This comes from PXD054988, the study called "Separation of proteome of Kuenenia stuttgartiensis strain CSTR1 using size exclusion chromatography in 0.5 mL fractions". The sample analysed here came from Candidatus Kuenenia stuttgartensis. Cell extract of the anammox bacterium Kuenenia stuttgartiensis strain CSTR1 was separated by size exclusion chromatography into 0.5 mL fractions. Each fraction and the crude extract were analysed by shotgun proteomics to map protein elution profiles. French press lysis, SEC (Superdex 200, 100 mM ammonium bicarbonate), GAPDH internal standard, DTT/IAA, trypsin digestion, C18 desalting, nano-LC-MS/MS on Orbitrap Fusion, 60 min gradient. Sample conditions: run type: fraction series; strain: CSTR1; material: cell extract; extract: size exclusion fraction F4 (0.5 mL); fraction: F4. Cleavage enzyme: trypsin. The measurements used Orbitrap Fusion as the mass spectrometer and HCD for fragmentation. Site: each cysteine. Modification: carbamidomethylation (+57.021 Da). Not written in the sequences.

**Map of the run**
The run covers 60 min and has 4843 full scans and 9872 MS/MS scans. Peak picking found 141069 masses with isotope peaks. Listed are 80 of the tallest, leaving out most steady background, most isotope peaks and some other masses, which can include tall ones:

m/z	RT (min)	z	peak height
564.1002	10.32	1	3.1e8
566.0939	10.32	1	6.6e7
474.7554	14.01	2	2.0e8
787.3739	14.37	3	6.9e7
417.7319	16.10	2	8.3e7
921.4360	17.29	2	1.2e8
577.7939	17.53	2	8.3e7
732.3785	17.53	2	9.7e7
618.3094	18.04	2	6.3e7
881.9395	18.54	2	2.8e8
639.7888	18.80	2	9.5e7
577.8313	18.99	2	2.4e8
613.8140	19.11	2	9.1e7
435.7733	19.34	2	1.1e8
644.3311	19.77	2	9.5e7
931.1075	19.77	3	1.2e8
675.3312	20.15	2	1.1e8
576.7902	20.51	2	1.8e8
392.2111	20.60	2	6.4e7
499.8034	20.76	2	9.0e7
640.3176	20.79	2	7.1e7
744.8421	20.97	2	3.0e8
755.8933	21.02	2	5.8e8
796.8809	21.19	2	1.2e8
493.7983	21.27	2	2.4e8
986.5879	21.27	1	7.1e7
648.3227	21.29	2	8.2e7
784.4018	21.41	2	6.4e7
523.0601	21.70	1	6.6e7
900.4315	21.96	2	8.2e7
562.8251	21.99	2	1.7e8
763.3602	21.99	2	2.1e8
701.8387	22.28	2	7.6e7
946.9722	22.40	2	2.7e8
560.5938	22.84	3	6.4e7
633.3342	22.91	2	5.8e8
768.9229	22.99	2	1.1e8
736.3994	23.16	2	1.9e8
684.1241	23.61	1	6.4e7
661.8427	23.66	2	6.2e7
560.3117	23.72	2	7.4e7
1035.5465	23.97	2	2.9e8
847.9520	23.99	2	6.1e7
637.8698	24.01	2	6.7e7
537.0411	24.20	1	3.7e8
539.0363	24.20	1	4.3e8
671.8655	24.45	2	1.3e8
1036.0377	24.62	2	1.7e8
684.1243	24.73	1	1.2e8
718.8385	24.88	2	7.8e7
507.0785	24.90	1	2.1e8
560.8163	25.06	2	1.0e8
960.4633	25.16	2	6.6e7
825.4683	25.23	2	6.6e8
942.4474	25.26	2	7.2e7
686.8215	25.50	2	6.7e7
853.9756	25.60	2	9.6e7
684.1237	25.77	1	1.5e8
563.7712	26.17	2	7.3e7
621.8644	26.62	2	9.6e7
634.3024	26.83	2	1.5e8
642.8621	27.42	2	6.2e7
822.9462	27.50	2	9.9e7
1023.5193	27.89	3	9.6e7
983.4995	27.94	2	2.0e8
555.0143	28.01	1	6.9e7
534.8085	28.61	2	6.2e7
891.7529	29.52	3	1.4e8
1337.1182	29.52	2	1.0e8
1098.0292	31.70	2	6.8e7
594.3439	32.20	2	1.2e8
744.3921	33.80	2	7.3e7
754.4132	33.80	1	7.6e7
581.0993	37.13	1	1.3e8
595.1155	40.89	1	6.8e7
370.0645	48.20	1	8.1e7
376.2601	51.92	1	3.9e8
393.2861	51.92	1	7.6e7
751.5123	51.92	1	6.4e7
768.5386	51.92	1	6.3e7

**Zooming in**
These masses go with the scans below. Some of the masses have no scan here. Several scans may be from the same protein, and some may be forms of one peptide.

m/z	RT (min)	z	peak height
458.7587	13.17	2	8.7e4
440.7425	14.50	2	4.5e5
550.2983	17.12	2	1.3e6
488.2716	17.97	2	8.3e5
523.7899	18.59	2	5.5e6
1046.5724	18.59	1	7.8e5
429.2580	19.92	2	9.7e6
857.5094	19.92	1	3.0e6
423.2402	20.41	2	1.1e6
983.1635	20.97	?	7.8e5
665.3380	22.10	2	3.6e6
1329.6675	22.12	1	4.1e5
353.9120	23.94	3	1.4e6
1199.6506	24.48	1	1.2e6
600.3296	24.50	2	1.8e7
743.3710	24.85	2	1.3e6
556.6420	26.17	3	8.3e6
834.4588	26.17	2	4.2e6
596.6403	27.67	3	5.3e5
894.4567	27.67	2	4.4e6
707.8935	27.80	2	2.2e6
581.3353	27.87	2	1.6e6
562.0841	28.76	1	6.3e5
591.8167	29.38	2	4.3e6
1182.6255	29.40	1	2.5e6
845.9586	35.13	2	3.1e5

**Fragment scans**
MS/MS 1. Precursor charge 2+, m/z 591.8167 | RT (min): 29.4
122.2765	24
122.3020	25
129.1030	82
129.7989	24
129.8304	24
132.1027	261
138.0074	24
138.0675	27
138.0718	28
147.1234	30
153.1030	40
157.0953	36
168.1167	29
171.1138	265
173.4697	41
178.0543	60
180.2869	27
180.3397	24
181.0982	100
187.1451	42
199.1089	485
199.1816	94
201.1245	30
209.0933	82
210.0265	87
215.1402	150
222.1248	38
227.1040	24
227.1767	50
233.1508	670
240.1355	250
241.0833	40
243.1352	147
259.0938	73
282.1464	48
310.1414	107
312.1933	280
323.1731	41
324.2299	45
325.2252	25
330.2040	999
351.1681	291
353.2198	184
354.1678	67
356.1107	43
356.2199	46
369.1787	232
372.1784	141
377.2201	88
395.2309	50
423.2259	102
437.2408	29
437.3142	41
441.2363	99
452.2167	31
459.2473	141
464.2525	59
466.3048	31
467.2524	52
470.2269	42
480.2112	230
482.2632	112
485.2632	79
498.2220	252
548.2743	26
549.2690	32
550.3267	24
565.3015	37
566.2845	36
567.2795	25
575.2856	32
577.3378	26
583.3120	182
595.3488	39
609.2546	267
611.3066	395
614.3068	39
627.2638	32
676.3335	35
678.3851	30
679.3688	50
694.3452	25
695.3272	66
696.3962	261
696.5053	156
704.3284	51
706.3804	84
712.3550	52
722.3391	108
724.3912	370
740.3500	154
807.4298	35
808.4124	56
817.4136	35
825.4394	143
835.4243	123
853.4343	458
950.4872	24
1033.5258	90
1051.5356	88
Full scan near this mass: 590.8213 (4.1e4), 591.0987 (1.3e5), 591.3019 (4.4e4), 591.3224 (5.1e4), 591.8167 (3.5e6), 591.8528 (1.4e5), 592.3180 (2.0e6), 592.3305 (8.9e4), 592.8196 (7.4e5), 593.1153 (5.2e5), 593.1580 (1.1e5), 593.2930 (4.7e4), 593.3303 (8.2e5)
Leading candidate: (pyro)-QKEELLEPTL
P(correct): 99%
Close rivals: none
Annotated peaks:
132.1027,y(1)
171.1138,int(PT-CO)
181.0982,int(PT-H2O)
199.1089,int(PT)
199.1816,int(LL-CO)
209.0933,int(EP-H2O)
215.1402,y(2)-H2O
222.1248,b(2)-H2O
227.1040,int(EP)
227.1767,int(LL)
233.1508,y(2)
240.1355,b(2)
241.0833,int(EE-H2O)
243.1352,int(EL)
259.0938,int(EE)
312.1933,y(3)-H2O
330.2040,y(3)
351.1681,b(3)-H2O
354.1678,int(EEL-H2O)
356.2199,int(ELL)
369.1787,b(3)
372.1784,int(EEL)
441.2363,y(4)-H2O
459.2473,y(4)
470.2269,a(4)
480.2112,b(4)-H2O
485.2632,int(EELL)
498.2220,b(4)
583.3120,p-NH3(2+)
611.3066,b(5)
696.3962,a(6)
706.3804,b(6)-H2O
724.3912,b(6)
825.4394,a(7)
835.4243,b(7)-H2O
853.4343,b(7)
950.4872,b(8)
1033.5258,b(9)-H2O
1051.5356,b(9)

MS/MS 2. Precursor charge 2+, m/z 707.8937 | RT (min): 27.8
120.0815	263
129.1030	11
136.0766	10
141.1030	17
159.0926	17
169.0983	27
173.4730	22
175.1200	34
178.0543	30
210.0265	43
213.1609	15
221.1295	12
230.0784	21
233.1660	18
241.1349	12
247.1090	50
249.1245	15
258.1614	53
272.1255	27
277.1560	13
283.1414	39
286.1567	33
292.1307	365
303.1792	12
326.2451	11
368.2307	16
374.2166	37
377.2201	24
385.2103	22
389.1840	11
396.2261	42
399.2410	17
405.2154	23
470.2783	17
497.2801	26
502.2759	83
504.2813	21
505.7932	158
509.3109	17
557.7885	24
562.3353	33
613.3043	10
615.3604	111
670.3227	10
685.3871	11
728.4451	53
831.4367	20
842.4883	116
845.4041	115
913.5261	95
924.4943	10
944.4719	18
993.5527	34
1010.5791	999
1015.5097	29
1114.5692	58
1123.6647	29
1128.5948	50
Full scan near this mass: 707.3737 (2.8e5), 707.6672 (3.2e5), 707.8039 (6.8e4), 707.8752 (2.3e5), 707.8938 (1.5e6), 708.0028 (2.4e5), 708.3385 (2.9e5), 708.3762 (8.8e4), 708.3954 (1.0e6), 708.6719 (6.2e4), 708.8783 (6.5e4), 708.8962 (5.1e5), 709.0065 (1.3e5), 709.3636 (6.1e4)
Leading candidate: SGFLPANLIQAQR
P(correct): 99%
Close rivals: none
Annotated peaks:
120.0815,immonium F
141.1030,int(PA-CO)
169.0983,int(PA)
175.1200,y(1)
283.1414,int(PAN)
292.1307,b(3)
303.1792,y(2)
374.2166,y(3)
377.2201,a(4)
396.2261,int(LPAN)
405.2154,b(4)
497.2801,y(9)-NH3(2+)
505.7932,y(9)(2+)
509.3109,int(PANLI)
562.3353,y(10)(2+)
615.3604,y(5)
670.3227,b(7)-NH3
728.4451,y(6)
842.4883,y(7)
913.5261,b(9)
993.5527,y(9)-NH3
1010.5791,y(9)
1123.6647,y(10)

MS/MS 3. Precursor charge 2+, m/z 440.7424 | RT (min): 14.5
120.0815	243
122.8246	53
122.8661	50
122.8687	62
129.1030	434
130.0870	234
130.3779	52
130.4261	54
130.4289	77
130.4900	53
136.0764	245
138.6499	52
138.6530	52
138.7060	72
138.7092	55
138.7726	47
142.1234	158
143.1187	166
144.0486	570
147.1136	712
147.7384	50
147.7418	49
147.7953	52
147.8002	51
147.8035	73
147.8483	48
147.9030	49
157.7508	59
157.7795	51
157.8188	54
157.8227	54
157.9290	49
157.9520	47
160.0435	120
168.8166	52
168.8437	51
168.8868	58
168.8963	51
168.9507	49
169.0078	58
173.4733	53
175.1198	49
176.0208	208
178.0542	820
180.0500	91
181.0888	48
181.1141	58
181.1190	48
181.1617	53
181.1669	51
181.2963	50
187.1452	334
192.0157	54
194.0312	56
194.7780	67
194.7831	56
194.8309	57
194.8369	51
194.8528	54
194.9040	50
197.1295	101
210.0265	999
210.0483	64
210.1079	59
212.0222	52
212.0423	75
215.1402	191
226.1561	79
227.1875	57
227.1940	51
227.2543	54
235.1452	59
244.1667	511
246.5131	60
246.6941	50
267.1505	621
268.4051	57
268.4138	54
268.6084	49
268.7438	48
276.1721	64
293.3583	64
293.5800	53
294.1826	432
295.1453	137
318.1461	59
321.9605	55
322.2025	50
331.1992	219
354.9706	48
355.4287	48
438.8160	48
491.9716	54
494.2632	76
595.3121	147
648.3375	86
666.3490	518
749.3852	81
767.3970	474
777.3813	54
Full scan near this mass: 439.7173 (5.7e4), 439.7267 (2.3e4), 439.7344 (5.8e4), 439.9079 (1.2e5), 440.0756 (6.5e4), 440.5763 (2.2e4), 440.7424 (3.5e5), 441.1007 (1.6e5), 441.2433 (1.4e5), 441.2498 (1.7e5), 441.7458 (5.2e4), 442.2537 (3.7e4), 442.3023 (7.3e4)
Leading candidate: ITATYSPK
P(correct): 99%
Close rivals: none
Annotated peaks:
129.1030,y(1)-H2O
130.0870,y(1)-NH3
136.0764,immonium Y
147.1136,y(1)
187.1452,a(2)
197.1295,b(2)-H2O
215.1402,b(2)
226.1561,y(2)-H2O
244.1667,y(2)
331.1992,y(3)
494.2632,y(4)
595.3121,y(5)
648.3375,y(6)-H2O
666.3490,y(6)
749.3852,y(7)-H2O
767.3970,y(7)

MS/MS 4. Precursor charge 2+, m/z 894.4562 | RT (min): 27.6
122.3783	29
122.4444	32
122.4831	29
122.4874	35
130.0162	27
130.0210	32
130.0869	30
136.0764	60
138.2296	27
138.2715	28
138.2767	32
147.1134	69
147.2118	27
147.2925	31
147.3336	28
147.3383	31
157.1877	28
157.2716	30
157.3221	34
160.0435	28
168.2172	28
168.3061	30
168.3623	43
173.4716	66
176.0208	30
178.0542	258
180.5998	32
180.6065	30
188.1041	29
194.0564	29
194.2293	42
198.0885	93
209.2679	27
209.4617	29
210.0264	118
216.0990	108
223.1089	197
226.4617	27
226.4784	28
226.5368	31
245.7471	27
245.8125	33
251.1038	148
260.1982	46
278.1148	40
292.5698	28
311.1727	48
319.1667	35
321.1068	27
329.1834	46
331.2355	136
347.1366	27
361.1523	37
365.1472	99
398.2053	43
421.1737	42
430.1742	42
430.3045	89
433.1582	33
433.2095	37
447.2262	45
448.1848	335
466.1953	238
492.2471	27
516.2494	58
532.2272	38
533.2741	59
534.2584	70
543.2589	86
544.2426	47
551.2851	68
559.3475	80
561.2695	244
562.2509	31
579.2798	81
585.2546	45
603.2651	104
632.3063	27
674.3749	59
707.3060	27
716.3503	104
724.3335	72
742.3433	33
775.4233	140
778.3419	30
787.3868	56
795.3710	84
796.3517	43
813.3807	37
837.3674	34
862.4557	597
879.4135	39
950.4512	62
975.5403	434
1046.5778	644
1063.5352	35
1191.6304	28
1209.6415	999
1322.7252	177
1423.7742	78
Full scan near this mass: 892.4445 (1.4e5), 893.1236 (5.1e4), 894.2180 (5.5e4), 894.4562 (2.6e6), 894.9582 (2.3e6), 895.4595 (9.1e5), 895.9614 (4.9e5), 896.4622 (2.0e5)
Leading candidate: SYNTLYAISTDEVAIK
P(correct): 99%
Close rivals: none
Annotated peaks:
130.0869,y(1)-NH3
136.0764,immonium Y
147.1134,y(1)
188.1041,int(NT-CO)
198.0885,int(NT-H2O)
216.0990,int(NT)
223.1089,a(2)
251.1038,b(2)
260.1982,y(2)
278.1148,int(YN)
311.1727,int(NTL-H2O)
329.1834,int(NTL)
331.2355,y(3)
347.1366,b(3)-H2O
365.1472,b(3)
430.3045,y(4)
433.1582,int(STDE)
448.1848,b(4)-H2O
466.1953,b(4)
492.2471,int(YNTL)
551.2851,a(5)
559.3475,y(5)
561.2695,b(5)-H2O
562.2509,b(5)-NH3
579.2798,b(5)
674.3749,y(6)
724.3335,b(6)-H2O
742.3433,b(6)
775.4233,y(7)
795.3710,b(7)-H2O
796.3517,b(7)-NH3
813.3807,b(7)
862.4557,y(8)
975.5403,y(9)
1046.5778,y(10)
1191.6304,y(11)-H2O
1209.6415,y(11)
1322.7252,y(12)
1423.7742,y(13)

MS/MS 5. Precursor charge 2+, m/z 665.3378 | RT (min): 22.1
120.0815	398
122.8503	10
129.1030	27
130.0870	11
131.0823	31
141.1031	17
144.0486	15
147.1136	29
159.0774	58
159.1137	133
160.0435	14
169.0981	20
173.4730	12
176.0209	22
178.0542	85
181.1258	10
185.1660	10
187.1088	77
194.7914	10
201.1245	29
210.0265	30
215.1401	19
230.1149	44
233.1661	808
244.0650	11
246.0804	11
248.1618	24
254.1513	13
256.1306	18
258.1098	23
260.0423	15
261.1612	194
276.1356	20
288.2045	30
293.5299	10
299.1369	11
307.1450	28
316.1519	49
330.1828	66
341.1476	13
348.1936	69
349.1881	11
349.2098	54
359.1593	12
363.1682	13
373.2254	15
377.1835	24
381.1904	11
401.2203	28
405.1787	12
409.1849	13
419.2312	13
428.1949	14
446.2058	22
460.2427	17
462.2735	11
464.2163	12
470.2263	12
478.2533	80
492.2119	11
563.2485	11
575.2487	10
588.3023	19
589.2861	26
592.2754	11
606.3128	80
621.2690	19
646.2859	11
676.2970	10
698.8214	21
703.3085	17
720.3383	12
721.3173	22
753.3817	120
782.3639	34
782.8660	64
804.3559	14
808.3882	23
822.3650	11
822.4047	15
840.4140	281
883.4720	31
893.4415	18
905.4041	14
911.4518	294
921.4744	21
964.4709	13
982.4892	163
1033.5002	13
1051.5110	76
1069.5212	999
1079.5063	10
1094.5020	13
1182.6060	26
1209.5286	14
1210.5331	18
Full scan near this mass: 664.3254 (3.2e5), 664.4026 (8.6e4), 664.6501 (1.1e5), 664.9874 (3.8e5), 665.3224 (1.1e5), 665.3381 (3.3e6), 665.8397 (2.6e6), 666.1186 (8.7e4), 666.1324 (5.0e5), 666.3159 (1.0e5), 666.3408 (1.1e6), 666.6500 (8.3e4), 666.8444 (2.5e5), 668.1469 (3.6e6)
Leading candidate: FISAASFQETTK
P(correct): 99%
Close rivals: none
Annotated peaks:
120.0815,immonium F
129.1030,y(1)-H2O
130.0870,y(1)-NH3
131.0823,int(SA-CO)
147.1136,y(1)
159.0774,int(SA)
201.1245,int(IS)
230.1149,int(SAA)
233.1661,a(2)
248.1618,y(2)
258.1098,int(QE)
261.1612,b(2)
276.1356,int(FQ)
330.1828,b(3)-H2O
341.1476,int(QET-H2O)
348.1936,b(3)
349.2098,y(3)
359.1593,int(QET)
363.1682,int(SFQ)
377.1835,int(AASF)
401.2203,b(4)-H2O
405.1787,int(FQE)
419.2312,b(4)
460.2427,y(4)-H2O
478.2533,y(4)
492.2119,int(SFQE)
588.3023,y(5)-H2O
589.2861,y(5)-NH3
606.3128,y(5)
753.3817,y(6)
822.4047,y(7)-H2O
840.4140,y(7)
893.4415,y(8)-H2O
911.4518,y(8)
964.4709,y(9)-H2O
982.4892,y(9)
1051.5110,y(10)-H2O
1069.5212,y(10)
1182.6060,y(11)

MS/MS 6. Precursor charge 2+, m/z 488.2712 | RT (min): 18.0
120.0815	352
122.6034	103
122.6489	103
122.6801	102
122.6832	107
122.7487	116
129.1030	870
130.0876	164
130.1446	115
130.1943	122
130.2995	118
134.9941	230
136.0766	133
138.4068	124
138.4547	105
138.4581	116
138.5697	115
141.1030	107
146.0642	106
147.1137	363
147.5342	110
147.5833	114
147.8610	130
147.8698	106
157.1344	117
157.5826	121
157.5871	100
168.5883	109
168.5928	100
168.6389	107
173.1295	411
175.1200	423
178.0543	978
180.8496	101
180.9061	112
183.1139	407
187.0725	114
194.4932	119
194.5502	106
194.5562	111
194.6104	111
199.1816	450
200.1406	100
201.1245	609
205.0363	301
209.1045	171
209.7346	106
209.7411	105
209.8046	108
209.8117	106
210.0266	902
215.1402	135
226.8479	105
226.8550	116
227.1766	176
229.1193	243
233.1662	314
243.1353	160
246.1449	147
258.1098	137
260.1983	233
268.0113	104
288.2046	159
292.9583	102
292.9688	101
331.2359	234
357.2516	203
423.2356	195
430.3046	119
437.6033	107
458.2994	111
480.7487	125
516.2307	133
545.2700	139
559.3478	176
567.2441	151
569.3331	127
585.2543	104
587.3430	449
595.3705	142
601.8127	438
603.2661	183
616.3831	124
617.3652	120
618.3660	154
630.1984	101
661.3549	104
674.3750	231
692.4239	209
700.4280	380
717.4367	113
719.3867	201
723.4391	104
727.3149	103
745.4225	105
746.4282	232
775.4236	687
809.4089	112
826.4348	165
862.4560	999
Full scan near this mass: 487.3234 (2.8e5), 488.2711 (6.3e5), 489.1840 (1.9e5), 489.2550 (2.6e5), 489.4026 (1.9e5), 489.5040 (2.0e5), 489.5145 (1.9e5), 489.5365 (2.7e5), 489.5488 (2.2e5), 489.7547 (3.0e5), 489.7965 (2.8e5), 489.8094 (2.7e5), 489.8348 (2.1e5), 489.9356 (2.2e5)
Against scan 4, the neutral mass is about 812.37 Da lighter. The peaks in common include scan 4's y(1), y(2), y(3), y(4), y(5), y(6), y(7) and y(8).
Leading candidate: ISTDEVAIK
P(correct): 99%
Close rivals: none
Annotated peaks:
129.1030,y(1)-H2O
130.0876,y(1)-NH3
147.1137,y(1)
173.1295,a(2)
183.1139,b(2)-H2O
201.1245,b(2)
260.1983,y(2)
331.2359,y(3)
430.3046,y(4)
559.3478,y(5)
674.3750,y(6)
775.4236,y(7)
862.4560,y(8)

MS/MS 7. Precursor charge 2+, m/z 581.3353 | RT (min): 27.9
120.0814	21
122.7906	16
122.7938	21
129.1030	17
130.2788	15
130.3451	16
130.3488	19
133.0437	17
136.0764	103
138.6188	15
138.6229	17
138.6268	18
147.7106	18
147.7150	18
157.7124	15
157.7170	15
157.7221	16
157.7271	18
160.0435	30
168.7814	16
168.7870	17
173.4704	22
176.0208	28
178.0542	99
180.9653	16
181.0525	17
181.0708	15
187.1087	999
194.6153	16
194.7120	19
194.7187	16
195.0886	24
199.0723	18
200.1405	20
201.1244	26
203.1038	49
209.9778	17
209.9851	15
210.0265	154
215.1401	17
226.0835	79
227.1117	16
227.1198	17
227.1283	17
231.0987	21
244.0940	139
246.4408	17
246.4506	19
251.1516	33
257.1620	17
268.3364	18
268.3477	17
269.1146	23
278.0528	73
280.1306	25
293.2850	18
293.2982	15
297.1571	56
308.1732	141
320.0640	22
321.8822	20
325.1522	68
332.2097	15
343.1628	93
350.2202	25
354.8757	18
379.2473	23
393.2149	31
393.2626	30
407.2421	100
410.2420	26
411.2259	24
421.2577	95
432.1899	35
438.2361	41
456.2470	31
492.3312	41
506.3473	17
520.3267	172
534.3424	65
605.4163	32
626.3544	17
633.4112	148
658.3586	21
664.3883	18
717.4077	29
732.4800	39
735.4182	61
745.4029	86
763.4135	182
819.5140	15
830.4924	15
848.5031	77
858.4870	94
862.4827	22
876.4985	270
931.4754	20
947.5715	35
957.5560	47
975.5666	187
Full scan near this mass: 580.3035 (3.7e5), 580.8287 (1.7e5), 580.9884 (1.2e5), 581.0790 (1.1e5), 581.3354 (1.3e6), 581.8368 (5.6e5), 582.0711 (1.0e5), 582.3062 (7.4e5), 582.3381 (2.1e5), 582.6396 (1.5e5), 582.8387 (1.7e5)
Leading candidate: ENVILGHLVPA
P(correct): 99%
Close rivals: none
Annotated peaks:
187.1087,y(2)
195.0886,int(GH)
226.0835,b(2)-H2O
244.0940,b(2)
251.1516,int(HL)
308.1732,int(LGH)
325.1522,b(3)-H2O
343.1628,b(3)
350.2202,int(HLV)
407.2421,int(GHLV)
421.2577,int(ILGH)
438.2361,b(4)-H2O
456.2470,b(4)
626.3544,b(6)
735.4182,a(7)
745.4029,b(7)-H2O
763.4135,b(7)
819.5140,y(8)
848.5031,a(8)
858.4870,b(8)-H2O
876.4985,b(8)
947.5715,a(9)
957.5560,b(9)-H2O
975.5666,b(9)

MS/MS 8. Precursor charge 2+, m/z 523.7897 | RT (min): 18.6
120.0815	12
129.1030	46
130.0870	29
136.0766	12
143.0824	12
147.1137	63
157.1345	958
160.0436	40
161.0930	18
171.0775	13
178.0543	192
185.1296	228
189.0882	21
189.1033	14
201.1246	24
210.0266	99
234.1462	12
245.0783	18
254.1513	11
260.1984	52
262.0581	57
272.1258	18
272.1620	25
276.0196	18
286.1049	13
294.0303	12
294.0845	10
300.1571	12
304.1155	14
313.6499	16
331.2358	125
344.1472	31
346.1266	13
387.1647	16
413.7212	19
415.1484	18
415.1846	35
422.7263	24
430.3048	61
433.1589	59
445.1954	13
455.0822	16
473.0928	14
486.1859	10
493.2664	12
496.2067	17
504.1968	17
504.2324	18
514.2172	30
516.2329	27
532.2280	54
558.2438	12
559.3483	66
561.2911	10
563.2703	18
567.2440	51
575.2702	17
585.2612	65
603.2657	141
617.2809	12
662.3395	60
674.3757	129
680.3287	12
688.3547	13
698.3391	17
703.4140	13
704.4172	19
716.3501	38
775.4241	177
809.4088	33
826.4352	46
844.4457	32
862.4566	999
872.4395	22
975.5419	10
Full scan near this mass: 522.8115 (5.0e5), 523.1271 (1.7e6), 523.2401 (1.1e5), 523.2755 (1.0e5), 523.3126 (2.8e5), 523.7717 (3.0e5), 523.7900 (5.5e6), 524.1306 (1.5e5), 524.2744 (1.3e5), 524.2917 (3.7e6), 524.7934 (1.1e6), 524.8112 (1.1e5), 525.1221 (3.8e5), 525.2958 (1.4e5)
Compared with scan 6, the neutral mass is about 71.04 Da heavier. Recurring here: that scan's y(1), y(2), y(3), y(4), y(5), y(6), y(7) and y(8). Shifted by that mass: scan 6's b(2) to 272.1620 (b(3) here).
Leading candidate: AISTDEVAIK
P(correct): 99%
Close rivals: none
Annotated peaks:
129.1030,y(1)-H2O
130.0870,y(1)-NH3
147.1137,y(1)
157.1345,a(2)
161.0930,int(ST-CO)
171.0775,int(ST-H2O)
185.1296,b(2)
189.0882,int(ST)
201.1246,int(IS)
245.0783,int(DE)
254.1513,b(3)-H2O
260.1984,y(2)
272.1620,b(3)
286.1049,int(STD-H2O)
300.1571,int(EVA)
304.1155,int(STD)
331.2358,y(3)
344.1472,int(DEV)
346.1266,int(TDE)
415.1846,int(DEVA)
422.7263,y(8)-H2O(2+)
430.3048,y(4)
433.1589,int(STDE)
445.1954,int(TDEV)
559.3483,y(5)
617.2809,b(6)
674.3757,y(6)
688.3547,a(7)
698.3391,b(7)-H2O
716.3501,b(7)
775.4241,y(7)
844.4457,y(8)-H2O
862.4566,y(8)
975.5419,y(9)

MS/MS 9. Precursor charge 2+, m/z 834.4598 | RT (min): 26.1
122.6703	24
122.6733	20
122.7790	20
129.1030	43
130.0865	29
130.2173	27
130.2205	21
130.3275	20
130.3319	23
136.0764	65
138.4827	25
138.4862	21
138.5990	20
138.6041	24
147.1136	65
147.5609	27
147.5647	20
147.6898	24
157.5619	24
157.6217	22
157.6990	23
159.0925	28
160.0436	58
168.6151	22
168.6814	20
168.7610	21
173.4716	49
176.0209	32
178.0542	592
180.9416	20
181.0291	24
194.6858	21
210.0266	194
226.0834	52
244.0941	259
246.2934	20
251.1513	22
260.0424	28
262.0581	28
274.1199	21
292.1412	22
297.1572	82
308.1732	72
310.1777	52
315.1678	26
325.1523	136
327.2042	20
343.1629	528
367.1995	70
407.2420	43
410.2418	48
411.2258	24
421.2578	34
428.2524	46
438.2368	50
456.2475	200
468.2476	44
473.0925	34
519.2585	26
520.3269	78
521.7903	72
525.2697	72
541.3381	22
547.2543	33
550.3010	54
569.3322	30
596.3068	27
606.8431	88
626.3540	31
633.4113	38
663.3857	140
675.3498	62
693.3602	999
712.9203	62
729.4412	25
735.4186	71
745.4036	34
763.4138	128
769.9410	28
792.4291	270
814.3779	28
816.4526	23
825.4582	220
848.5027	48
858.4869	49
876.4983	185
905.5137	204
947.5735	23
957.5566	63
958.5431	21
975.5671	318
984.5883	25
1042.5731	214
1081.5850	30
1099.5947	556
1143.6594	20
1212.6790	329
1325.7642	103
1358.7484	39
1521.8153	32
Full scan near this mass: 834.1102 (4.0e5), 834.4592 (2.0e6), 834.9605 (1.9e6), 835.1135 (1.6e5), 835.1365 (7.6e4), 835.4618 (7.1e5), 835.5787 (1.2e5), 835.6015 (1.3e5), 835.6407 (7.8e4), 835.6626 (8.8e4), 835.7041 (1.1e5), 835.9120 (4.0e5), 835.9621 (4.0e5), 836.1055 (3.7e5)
Compared with scan 7, the neutral mass is about 506.25 Da heavier. Shared peaks include that scan's b(2), b(3), b(4), b(6), b(7), b(8) and b(9). Shifted by that mass: that scan's y(2) to 693.3602 (y(7) here), y(8) to 1325.7642 (y(13) here).
Leading candidate: ENVILGHLVPAGTGYK
P(correct): 99%
Close rivals: none
Annotated peaks:
129.1030,y(1)-H2O
130.0865,y(1)-NH3
136.0764,immonium Y
147.1136,y(1)
226.0834,b(2)-H2O
244.0941,b(2)
251.1513,int(HL)
308.1732,int(LGH)
310.1777,y(2)
315.1678,a(3)
325.1523,b(3)-H2O
327.2042,int(NVI)
343.1629,b(3)
367.1995,y(3)
407.2420,int(GHLV)
421.2578,int(ILGH)
428.2524,a(4)
438.2368,b(4)-H2O
456.2475,b(4)
468.2476,y(4)
521.7903,y(10)(2+)
525.2697,y(5)
541.3381,a(5)
547.2543,int(PAGTGY)
550.3010,y(11)(2+)
569.3322,b(5)
596.3068,y(6)
606.8431,y(12)(2+)
626.3540,b(6)
663.3857,y(13)(2+)
675.3498,y(7)-H2O
693.3602,y(7)
712.9203,y(14)(2+)
735.4186,a(7)
745.4036,b(7)-H2O
763.4138,b(7)
769.9410,y(15)(2+)
792.4291,y(8)
825.4582,p-H2O(2+)
848.5027,a(8)
858.4869,b(8)-H2O
876.4983,b(8)
905.5137,y(9)
947.5735,a(9)
957.5566,b(9)-H2O
958.5431,b(9)-NH3
975.5671,b(9)
1042.5731,y(10)
1081.5850,y(11)-H2O
1099.5947,y(11)
1143.6594,b(11)
1212.6790,y(12)
1325.7642,y(13)
1358.7484,b(14)
1521.8153,b(15)

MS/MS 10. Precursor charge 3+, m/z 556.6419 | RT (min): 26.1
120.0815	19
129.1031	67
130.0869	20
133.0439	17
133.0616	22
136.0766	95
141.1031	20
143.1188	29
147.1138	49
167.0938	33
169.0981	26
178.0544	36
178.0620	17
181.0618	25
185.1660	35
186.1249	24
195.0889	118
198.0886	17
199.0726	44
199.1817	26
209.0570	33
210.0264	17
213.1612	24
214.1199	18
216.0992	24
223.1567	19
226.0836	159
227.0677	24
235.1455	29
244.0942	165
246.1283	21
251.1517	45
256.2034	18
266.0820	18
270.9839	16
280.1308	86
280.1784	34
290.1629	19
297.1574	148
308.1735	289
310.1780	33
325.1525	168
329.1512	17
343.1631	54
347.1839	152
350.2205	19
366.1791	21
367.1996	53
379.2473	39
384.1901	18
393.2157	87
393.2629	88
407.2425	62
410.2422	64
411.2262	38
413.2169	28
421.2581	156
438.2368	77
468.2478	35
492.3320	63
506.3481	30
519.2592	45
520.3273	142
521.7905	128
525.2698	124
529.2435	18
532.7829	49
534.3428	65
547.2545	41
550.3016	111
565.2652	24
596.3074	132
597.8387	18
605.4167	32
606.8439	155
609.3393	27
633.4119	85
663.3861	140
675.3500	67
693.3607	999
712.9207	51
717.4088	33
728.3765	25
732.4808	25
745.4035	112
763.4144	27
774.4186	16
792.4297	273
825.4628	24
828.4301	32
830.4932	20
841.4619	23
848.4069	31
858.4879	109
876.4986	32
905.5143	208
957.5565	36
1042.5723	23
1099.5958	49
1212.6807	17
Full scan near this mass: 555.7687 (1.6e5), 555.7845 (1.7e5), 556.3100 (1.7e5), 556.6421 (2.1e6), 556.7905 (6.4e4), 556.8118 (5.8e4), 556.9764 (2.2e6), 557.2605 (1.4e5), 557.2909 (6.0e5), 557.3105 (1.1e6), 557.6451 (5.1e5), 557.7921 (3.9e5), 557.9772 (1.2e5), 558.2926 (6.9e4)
The same neutral mass as scan 9, in a different charge state and at about the same time. The peaks in common include scan 9's y(10), y(10)(2+), y(11), y(11)(2+), y(12), y(12)(2+), y(13)(2+) and y(14)(2+).
Leading candidate: ENVILGHLVPAGTGYK
P(correct): 99%
Close rivals: none
Annotated peaks:
129.1031,y(1)-H2O
130.0869,y(1)-NH3
136.0766,immonium Y
141.1031,int(PA-CO)
147.1138,y(1)
167.0938,int(GH-CO)
169.0981,int(PA)
185.1660,int(VI-CO)
186.1249,int(NV-CO)
195.0889,int(GH)
213.1612,int(VI)
214.1199,int(NV)
216.0992,a(2)
223.1567,int(HL-CO)
226.0836,b(2)-H2O
227.0677,b(2)-NH3
244.0942,b(2)
251.1517,int(HL)
308.1735,int(LGH)
310.1780,y(2)
325.1525,b(3)-H2O
343.1631,b(3)
347.1839,y(7)(2+)
350.2205,int(HLV)
367.1996,y(3)
384.1901,int(PAGTG)
407.2425,int(GHLV)
421.2581,int(ILGH)
438.2368,b(4)-H2O
468.2478,y(4)
521.7905,y(10)(2+)
525.2698,y(5)
547.2545,int(PAGTGY)
550.3016,y(11)(2+)
596.3074,y(6)
597.8387,y(12)-H2O(2+)
606.8439,y(12)(2+)
663.3861,y(13)(2+)
675.3500,y(7)-H2O
693.3607,y(7)
712.9207,y(14)(2+)
745.4035,b(7)-H2O
763.4144,b(7)
774.4186,y(8)-H2O
792.4297,y(8)
858.4879,b(8)-H2O
876.4986,b(8)
905.5143,y(9)
957.5565,b(9)-H2O
1042.5723,y(10)
1099.5958,y(11)
1212.6807,y(12)

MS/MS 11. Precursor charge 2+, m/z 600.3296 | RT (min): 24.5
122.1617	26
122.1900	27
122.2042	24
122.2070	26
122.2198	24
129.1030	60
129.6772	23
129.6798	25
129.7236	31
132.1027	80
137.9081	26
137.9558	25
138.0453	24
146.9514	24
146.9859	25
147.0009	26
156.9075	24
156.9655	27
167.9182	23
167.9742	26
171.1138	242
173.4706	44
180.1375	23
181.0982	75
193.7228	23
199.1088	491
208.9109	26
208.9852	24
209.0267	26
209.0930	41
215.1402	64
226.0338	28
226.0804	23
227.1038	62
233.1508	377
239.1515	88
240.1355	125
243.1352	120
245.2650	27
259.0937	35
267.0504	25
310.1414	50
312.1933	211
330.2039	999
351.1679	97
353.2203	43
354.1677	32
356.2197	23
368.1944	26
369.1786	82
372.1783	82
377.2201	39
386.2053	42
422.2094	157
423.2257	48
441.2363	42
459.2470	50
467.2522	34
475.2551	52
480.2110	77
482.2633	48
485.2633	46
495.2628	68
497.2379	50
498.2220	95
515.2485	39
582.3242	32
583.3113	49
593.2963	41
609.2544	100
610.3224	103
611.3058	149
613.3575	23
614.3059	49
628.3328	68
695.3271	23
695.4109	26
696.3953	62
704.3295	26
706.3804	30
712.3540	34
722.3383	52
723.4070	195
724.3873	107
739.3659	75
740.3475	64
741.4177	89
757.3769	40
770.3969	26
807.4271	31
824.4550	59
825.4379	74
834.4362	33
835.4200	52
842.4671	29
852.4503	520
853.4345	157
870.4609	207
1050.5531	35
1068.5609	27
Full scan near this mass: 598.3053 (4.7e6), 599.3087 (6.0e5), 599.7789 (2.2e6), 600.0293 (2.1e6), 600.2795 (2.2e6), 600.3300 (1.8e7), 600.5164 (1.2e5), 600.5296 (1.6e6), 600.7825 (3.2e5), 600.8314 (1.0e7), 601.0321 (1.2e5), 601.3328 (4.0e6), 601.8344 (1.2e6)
Relative to scan 1, the neutral mass is about 17.03 Da heavier. The peaks in common include scan 1's y(1), y(2), y(3) and y(4). Moved by the same mass: scan 1's b(3) to 386.2053, b(4) to 515.2485, b(5) to 628.3328, b(6) to 741.4177, b(7) to 870.4609.
Leading candidate: QKEELLEPTL
P(correct): 99%
Close rivals: none
Annotated peaks:
132.1027,y(1)
171.1138,int(PT-CO)
181.0982,int(PT-H2O)
199.1088,int(PT)
209.0930,int(EP-H2O)
215.1402,y(2)-H2O
227.1038,int(EP)
233.1508,y(2)
239.1515,b(2)-H2O
240.1355,b(2)-NH3
243.1352,int(EL)
259.0937,int(EE)
312.1933,y(3)-H2O
330.2039,y(3)
354.1677,int(EEL-H2O)
356.2197,int(ELL)
368.1944,b(3)-H2O
369.1786,b(3)-NH3
372.1783,int(EEL)
386.2053,b(3)
441.2363,y(4)-H2O
459.2470,y(4)
475.2551,b(8)-H2O(2+)
485.2633,int(EELL)
497.2379,b(4)-H2O
498.2220,b(4)-NH3
515.2485,b(4)
610.3224,b(5)-H2O
611.3058,b(5)-NH3
628.3328,b(5)
723.4070,b(6)-H2O
724.3873,b(6)-NH3
741.4177,b(6)
842.4671,a(7)
852.4503,b(7)-H2O
853.4345,b(7)-NH3
870.4609,b(7)
1050.5531,b(9)-H2O
1068.5609,b(9)

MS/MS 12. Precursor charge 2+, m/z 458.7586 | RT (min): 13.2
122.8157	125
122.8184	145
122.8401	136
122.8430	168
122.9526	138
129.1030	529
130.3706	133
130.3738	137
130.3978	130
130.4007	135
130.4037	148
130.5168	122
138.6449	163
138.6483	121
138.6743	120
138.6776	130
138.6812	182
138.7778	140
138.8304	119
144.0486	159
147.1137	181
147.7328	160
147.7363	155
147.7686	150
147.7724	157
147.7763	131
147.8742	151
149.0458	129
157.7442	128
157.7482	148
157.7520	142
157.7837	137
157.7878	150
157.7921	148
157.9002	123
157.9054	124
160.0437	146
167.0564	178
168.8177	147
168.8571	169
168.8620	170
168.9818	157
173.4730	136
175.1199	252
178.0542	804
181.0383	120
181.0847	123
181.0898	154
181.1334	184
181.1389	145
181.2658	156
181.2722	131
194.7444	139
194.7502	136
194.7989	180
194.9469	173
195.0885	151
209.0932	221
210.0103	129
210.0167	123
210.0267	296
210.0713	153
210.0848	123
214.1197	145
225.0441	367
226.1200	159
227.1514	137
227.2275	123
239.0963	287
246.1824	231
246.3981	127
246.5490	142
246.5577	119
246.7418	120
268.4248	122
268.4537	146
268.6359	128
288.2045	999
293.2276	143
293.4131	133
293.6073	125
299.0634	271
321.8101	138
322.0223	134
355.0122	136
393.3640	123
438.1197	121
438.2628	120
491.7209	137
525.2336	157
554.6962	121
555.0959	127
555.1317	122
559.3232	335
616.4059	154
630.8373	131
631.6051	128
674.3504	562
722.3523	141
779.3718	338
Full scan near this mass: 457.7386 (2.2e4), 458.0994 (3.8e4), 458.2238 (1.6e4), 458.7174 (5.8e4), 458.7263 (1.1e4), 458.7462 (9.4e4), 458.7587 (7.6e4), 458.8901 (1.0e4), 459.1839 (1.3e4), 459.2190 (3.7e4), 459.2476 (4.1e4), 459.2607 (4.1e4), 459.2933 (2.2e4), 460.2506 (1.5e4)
Leading candidate: unidentified

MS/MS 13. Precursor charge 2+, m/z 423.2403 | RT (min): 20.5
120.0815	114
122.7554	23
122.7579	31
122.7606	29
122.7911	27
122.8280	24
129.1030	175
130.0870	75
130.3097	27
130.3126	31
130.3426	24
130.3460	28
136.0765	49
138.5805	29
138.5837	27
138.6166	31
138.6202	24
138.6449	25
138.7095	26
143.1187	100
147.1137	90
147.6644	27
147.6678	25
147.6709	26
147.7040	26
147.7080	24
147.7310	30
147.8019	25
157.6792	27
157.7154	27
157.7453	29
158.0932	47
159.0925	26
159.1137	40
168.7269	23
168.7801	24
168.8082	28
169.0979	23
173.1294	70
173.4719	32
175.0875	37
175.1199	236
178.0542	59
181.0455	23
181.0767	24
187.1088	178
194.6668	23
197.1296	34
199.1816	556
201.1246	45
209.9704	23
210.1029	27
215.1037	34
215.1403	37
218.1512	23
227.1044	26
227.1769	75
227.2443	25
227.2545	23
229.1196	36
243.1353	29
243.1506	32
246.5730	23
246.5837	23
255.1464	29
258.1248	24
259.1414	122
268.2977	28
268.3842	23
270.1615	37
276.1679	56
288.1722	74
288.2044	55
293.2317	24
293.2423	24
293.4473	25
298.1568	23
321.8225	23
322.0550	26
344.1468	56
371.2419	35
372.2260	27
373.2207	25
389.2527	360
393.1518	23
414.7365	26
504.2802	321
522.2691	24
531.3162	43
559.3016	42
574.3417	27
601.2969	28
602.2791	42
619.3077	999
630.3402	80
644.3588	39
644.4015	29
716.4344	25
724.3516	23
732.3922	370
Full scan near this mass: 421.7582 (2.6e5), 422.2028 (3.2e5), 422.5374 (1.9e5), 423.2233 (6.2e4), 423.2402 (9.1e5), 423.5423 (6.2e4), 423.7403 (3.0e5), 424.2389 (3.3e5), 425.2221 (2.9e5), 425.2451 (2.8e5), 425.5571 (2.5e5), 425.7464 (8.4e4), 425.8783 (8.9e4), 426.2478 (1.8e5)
Leading candidate: LLDDITR
P(correct): 98%
Close rivals: none
Annotated peaks:
158.0932,y(1)-NH3
175.1199,y(1)
197.1296,int(IT-H2O)
199.1816,a(2)
201.1246,int(LD-CO)
215.1403,int(IT)
227.1769,b(2)
229.1196,int(LD)
259.1414,y(2)-NH3
276.1679,y(2)
344.1468,int(LDD)
371.2419,y(3)-H2O
372.2260,y(3)-NH3
389.2527,y(3)
504.2802,y(4)
601.2969,y(5)-H2O
602.2791,y(5)-NH3
619.3077,y(5)
732.3922,y(6)

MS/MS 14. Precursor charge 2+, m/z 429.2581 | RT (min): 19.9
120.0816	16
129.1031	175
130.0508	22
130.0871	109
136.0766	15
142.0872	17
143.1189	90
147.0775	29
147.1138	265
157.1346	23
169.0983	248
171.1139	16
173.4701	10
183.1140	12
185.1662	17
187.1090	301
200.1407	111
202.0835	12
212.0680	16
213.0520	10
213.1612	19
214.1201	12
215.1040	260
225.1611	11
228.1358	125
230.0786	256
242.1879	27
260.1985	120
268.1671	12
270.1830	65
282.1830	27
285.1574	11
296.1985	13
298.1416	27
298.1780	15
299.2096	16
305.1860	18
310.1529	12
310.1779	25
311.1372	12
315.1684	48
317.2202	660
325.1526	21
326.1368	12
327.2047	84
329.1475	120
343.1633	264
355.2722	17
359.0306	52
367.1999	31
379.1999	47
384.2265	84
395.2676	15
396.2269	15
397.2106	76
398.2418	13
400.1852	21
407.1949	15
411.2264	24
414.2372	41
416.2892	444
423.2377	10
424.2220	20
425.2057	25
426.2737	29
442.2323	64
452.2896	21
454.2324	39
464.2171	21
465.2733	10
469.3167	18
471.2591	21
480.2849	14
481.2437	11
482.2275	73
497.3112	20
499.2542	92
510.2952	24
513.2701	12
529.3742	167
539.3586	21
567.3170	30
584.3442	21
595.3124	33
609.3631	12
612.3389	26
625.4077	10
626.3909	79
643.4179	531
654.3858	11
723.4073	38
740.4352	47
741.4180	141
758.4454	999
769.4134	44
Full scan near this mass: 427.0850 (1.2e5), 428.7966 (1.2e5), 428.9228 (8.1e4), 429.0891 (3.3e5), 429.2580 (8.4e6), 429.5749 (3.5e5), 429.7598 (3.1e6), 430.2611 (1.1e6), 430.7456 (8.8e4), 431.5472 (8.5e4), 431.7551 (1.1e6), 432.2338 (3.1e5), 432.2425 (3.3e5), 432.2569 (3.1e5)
Leading candidate: VDNLVGLK
P(correct): 99%
Close rivals: none
Annotated peaks:
129.1031,y(1)-H2O
130.0871,y(1)-NH3
143.1189,int(GL-CO)
147.1138,y(1)
171.1139,int(GL)
185.1662,int(LV-CO)
187.1090,a(2)
200.1407,int(NL-CO)
202.0835,int(DN-CO)
213.1612,int(LV)
215.1040,b(2)
228.1358,int(NL)
230.0786,int(DN)
242.1879,y(2)-H2O
260.1985,y(2)
270.1830,int(LVG)
299.2096,y(3)-H2O
311.1372,b(3)-H2O
317.2202,y(3)
327.2047,int(NLV)
329.1475,b(3)
343.1633,int(DNL)
384.2265,int(NLVG)
414.2372,a(4)
416.2892,y(4)
424.2220,b(4)-H2O
425.2057,b(4)-NH3
442.2323,b(4)
529.3742,y(5)
626.3909,y(6)-NH3
643.4179,y(6)
740.4352,y(7)-H2O
741.4180,y(7)-NH3
758.4454,y(7)

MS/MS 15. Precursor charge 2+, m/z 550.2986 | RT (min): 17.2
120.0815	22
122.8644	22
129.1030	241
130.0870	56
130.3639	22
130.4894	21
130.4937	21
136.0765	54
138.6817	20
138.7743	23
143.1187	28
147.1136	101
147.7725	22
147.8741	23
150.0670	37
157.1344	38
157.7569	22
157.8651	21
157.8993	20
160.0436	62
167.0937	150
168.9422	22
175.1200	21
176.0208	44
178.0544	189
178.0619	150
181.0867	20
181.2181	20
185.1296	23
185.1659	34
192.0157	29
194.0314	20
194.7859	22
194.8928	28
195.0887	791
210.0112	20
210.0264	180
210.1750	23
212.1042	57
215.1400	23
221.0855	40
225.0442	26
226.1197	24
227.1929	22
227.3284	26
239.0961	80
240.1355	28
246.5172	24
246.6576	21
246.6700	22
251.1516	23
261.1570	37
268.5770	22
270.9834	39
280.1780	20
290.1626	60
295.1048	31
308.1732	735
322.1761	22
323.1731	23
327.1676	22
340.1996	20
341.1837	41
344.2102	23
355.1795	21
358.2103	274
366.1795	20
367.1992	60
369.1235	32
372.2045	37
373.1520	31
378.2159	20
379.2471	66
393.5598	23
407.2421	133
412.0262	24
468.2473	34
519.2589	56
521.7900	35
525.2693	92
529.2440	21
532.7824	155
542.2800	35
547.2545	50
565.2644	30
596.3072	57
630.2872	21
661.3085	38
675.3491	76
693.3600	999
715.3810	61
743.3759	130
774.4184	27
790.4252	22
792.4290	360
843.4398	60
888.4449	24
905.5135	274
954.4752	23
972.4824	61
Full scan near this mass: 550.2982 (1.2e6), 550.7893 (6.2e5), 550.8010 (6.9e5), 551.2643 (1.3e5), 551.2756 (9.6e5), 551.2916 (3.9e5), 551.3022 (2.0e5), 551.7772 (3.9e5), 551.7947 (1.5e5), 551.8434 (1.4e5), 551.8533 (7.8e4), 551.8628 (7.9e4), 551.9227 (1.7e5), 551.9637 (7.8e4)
Compared with scan 10, the neutral mass is about 568.32 Da lighter. Shared peaks include that scan's y(3), y(4), y(5), y(6), y(7), y(8), y(9) and y(10)(2+). Shifted by that mass: scan 10's b(7) to 195.0887 (b(2) here), b(8) to 308.1732 (b(3) here).
Leading candidate: GHLVPAGTGYK
P(correct): 99%
Close rivals: none
Annotated peaks:
129.1030,y(1)-H2O
130.0870,y(1)-NH3
136.0765,immonium Y
147.1136,y(1)
167.0937,a(2)
195.0887,b(2)
226.1197,int(PAG)
251.1516,int(HL)
280.1780,a(3)
290.1626,b(3)-H2O
308.1732,b(3)
327.1676,int(PAGT)
367.1992,y(3)
379.2471,a(4)
407.2421,b(4)
468.2473,y(4)
521.7900,y(10)(2+)
525.2693,y(5)
547.2545,int(PAGTGY)
596.3072,y(6)
675.3491,y(7)-H2O
693.3600,y(7)
774.4184,y(8)-H2O
790.4252,b(9)
792.4290,y(8)
905.5135,y(9)

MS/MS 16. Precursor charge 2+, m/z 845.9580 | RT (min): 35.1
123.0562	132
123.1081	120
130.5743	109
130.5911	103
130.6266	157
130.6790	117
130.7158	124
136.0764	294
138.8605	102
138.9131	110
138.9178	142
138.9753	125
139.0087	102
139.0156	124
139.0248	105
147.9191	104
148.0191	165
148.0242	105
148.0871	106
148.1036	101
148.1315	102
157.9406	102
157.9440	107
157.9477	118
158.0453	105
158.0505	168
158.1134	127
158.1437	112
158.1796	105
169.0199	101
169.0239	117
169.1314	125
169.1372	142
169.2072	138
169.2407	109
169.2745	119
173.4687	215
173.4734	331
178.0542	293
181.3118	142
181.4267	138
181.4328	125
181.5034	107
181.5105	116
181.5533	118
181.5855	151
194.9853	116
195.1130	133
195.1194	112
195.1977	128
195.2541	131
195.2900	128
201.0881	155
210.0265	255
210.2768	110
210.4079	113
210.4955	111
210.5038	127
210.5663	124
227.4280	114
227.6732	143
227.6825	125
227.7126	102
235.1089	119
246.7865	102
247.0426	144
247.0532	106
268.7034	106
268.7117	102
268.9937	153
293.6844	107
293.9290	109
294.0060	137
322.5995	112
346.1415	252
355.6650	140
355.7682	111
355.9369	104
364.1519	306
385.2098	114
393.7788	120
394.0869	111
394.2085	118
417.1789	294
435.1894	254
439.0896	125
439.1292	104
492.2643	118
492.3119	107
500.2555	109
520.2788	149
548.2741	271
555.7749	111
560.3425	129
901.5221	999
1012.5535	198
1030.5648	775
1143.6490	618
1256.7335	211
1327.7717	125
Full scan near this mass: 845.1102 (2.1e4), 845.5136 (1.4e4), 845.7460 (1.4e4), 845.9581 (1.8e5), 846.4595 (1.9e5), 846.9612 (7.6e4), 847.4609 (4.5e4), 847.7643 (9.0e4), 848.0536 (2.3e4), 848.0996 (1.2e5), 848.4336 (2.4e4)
Leading candidate: EAYALIEPLMSAIAAK
P(correct): 90%
Close rivals: none
Annotated peaks:
136.0764,immonium Y
201.0881,b(2)
346.1415,b(3)-H2O
364.1519,b(3)
417.1789,b(4)-H2O
435.1894,b(4)
500.2555,int(PLMSA)
520.2788,a(5)
548.2741,b(5)
560.3425,y(6)
901.5221,y(9)
1012.5535,y(10)-H2O
1030.5648,y(10)
1143.6490,y(11)
1256.7335,y(12)
1327.7717,y(13)

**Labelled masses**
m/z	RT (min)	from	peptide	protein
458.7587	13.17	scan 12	unlabelled	-
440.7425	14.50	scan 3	ITATYSPK	gnd
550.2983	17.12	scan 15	GHLVPAGTGYK	rpoC
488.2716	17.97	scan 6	ISTDEVAIK	rpoC
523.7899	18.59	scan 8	AISTDEVAIK	rpoC
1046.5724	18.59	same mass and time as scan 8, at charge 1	AISTDEVAIK	rpoC
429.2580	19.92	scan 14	VDNLVGLK	rpoC
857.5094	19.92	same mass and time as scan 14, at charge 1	VDNLVGLK	rpoC
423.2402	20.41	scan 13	LLDDITR	gnd
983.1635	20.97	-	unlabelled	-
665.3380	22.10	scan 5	FISAASFQETTK	rpoC
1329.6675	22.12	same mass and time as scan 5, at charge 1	FISAASFQETTK	rpoC
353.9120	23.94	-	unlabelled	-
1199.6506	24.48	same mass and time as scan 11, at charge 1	QKEELLEPTL	rpoC
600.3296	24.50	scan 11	QKEELLEPTL	rpoC
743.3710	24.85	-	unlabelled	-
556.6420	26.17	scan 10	ENVILGHLVPAGTGYK	rpoC
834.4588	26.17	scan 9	ENVILGHLVPAGTGYK	rpoC
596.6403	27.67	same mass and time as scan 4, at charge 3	SYNTLYAISTDEVAIK	rpoC
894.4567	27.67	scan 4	SYNTLYAISTDEVAIK	rpoC
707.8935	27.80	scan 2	SGFLPANLIQAQR	gnd
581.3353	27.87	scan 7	ENVILGHLVPA	rpoC
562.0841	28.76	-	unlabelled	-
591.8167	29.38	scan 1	(pyro)-QKEELLEPTL	rpoC
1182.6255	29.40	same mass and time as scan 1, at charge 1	(pyro)-QKEELLEPTL	rpoC
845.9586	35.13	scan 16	EAYALIEPLMSAIAAK	gnd

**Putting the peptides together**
- Scans 1, 4, 5, 6, 7, 8, 9, 10, 11, 14 and 15: 9 peptides of DNA-directed RNA polymerase subunit beta' (rpoC, Q1Q127, Kuenenia stuttgartiensis). These scans cover residues 1294-1305, 1316-1355 and 1360-1369 of its 1369 residues.
- Scans 2, 3, 13 and 16: 4 peptides of 6-phosphogluconate dehydrogenase, decarboxylating (gnd, Q1PUZ1, Kuenenia stuttgartiensis). These scans cover residues 52-59, 148-163, 373-379 and 436-448 of its 472 residues.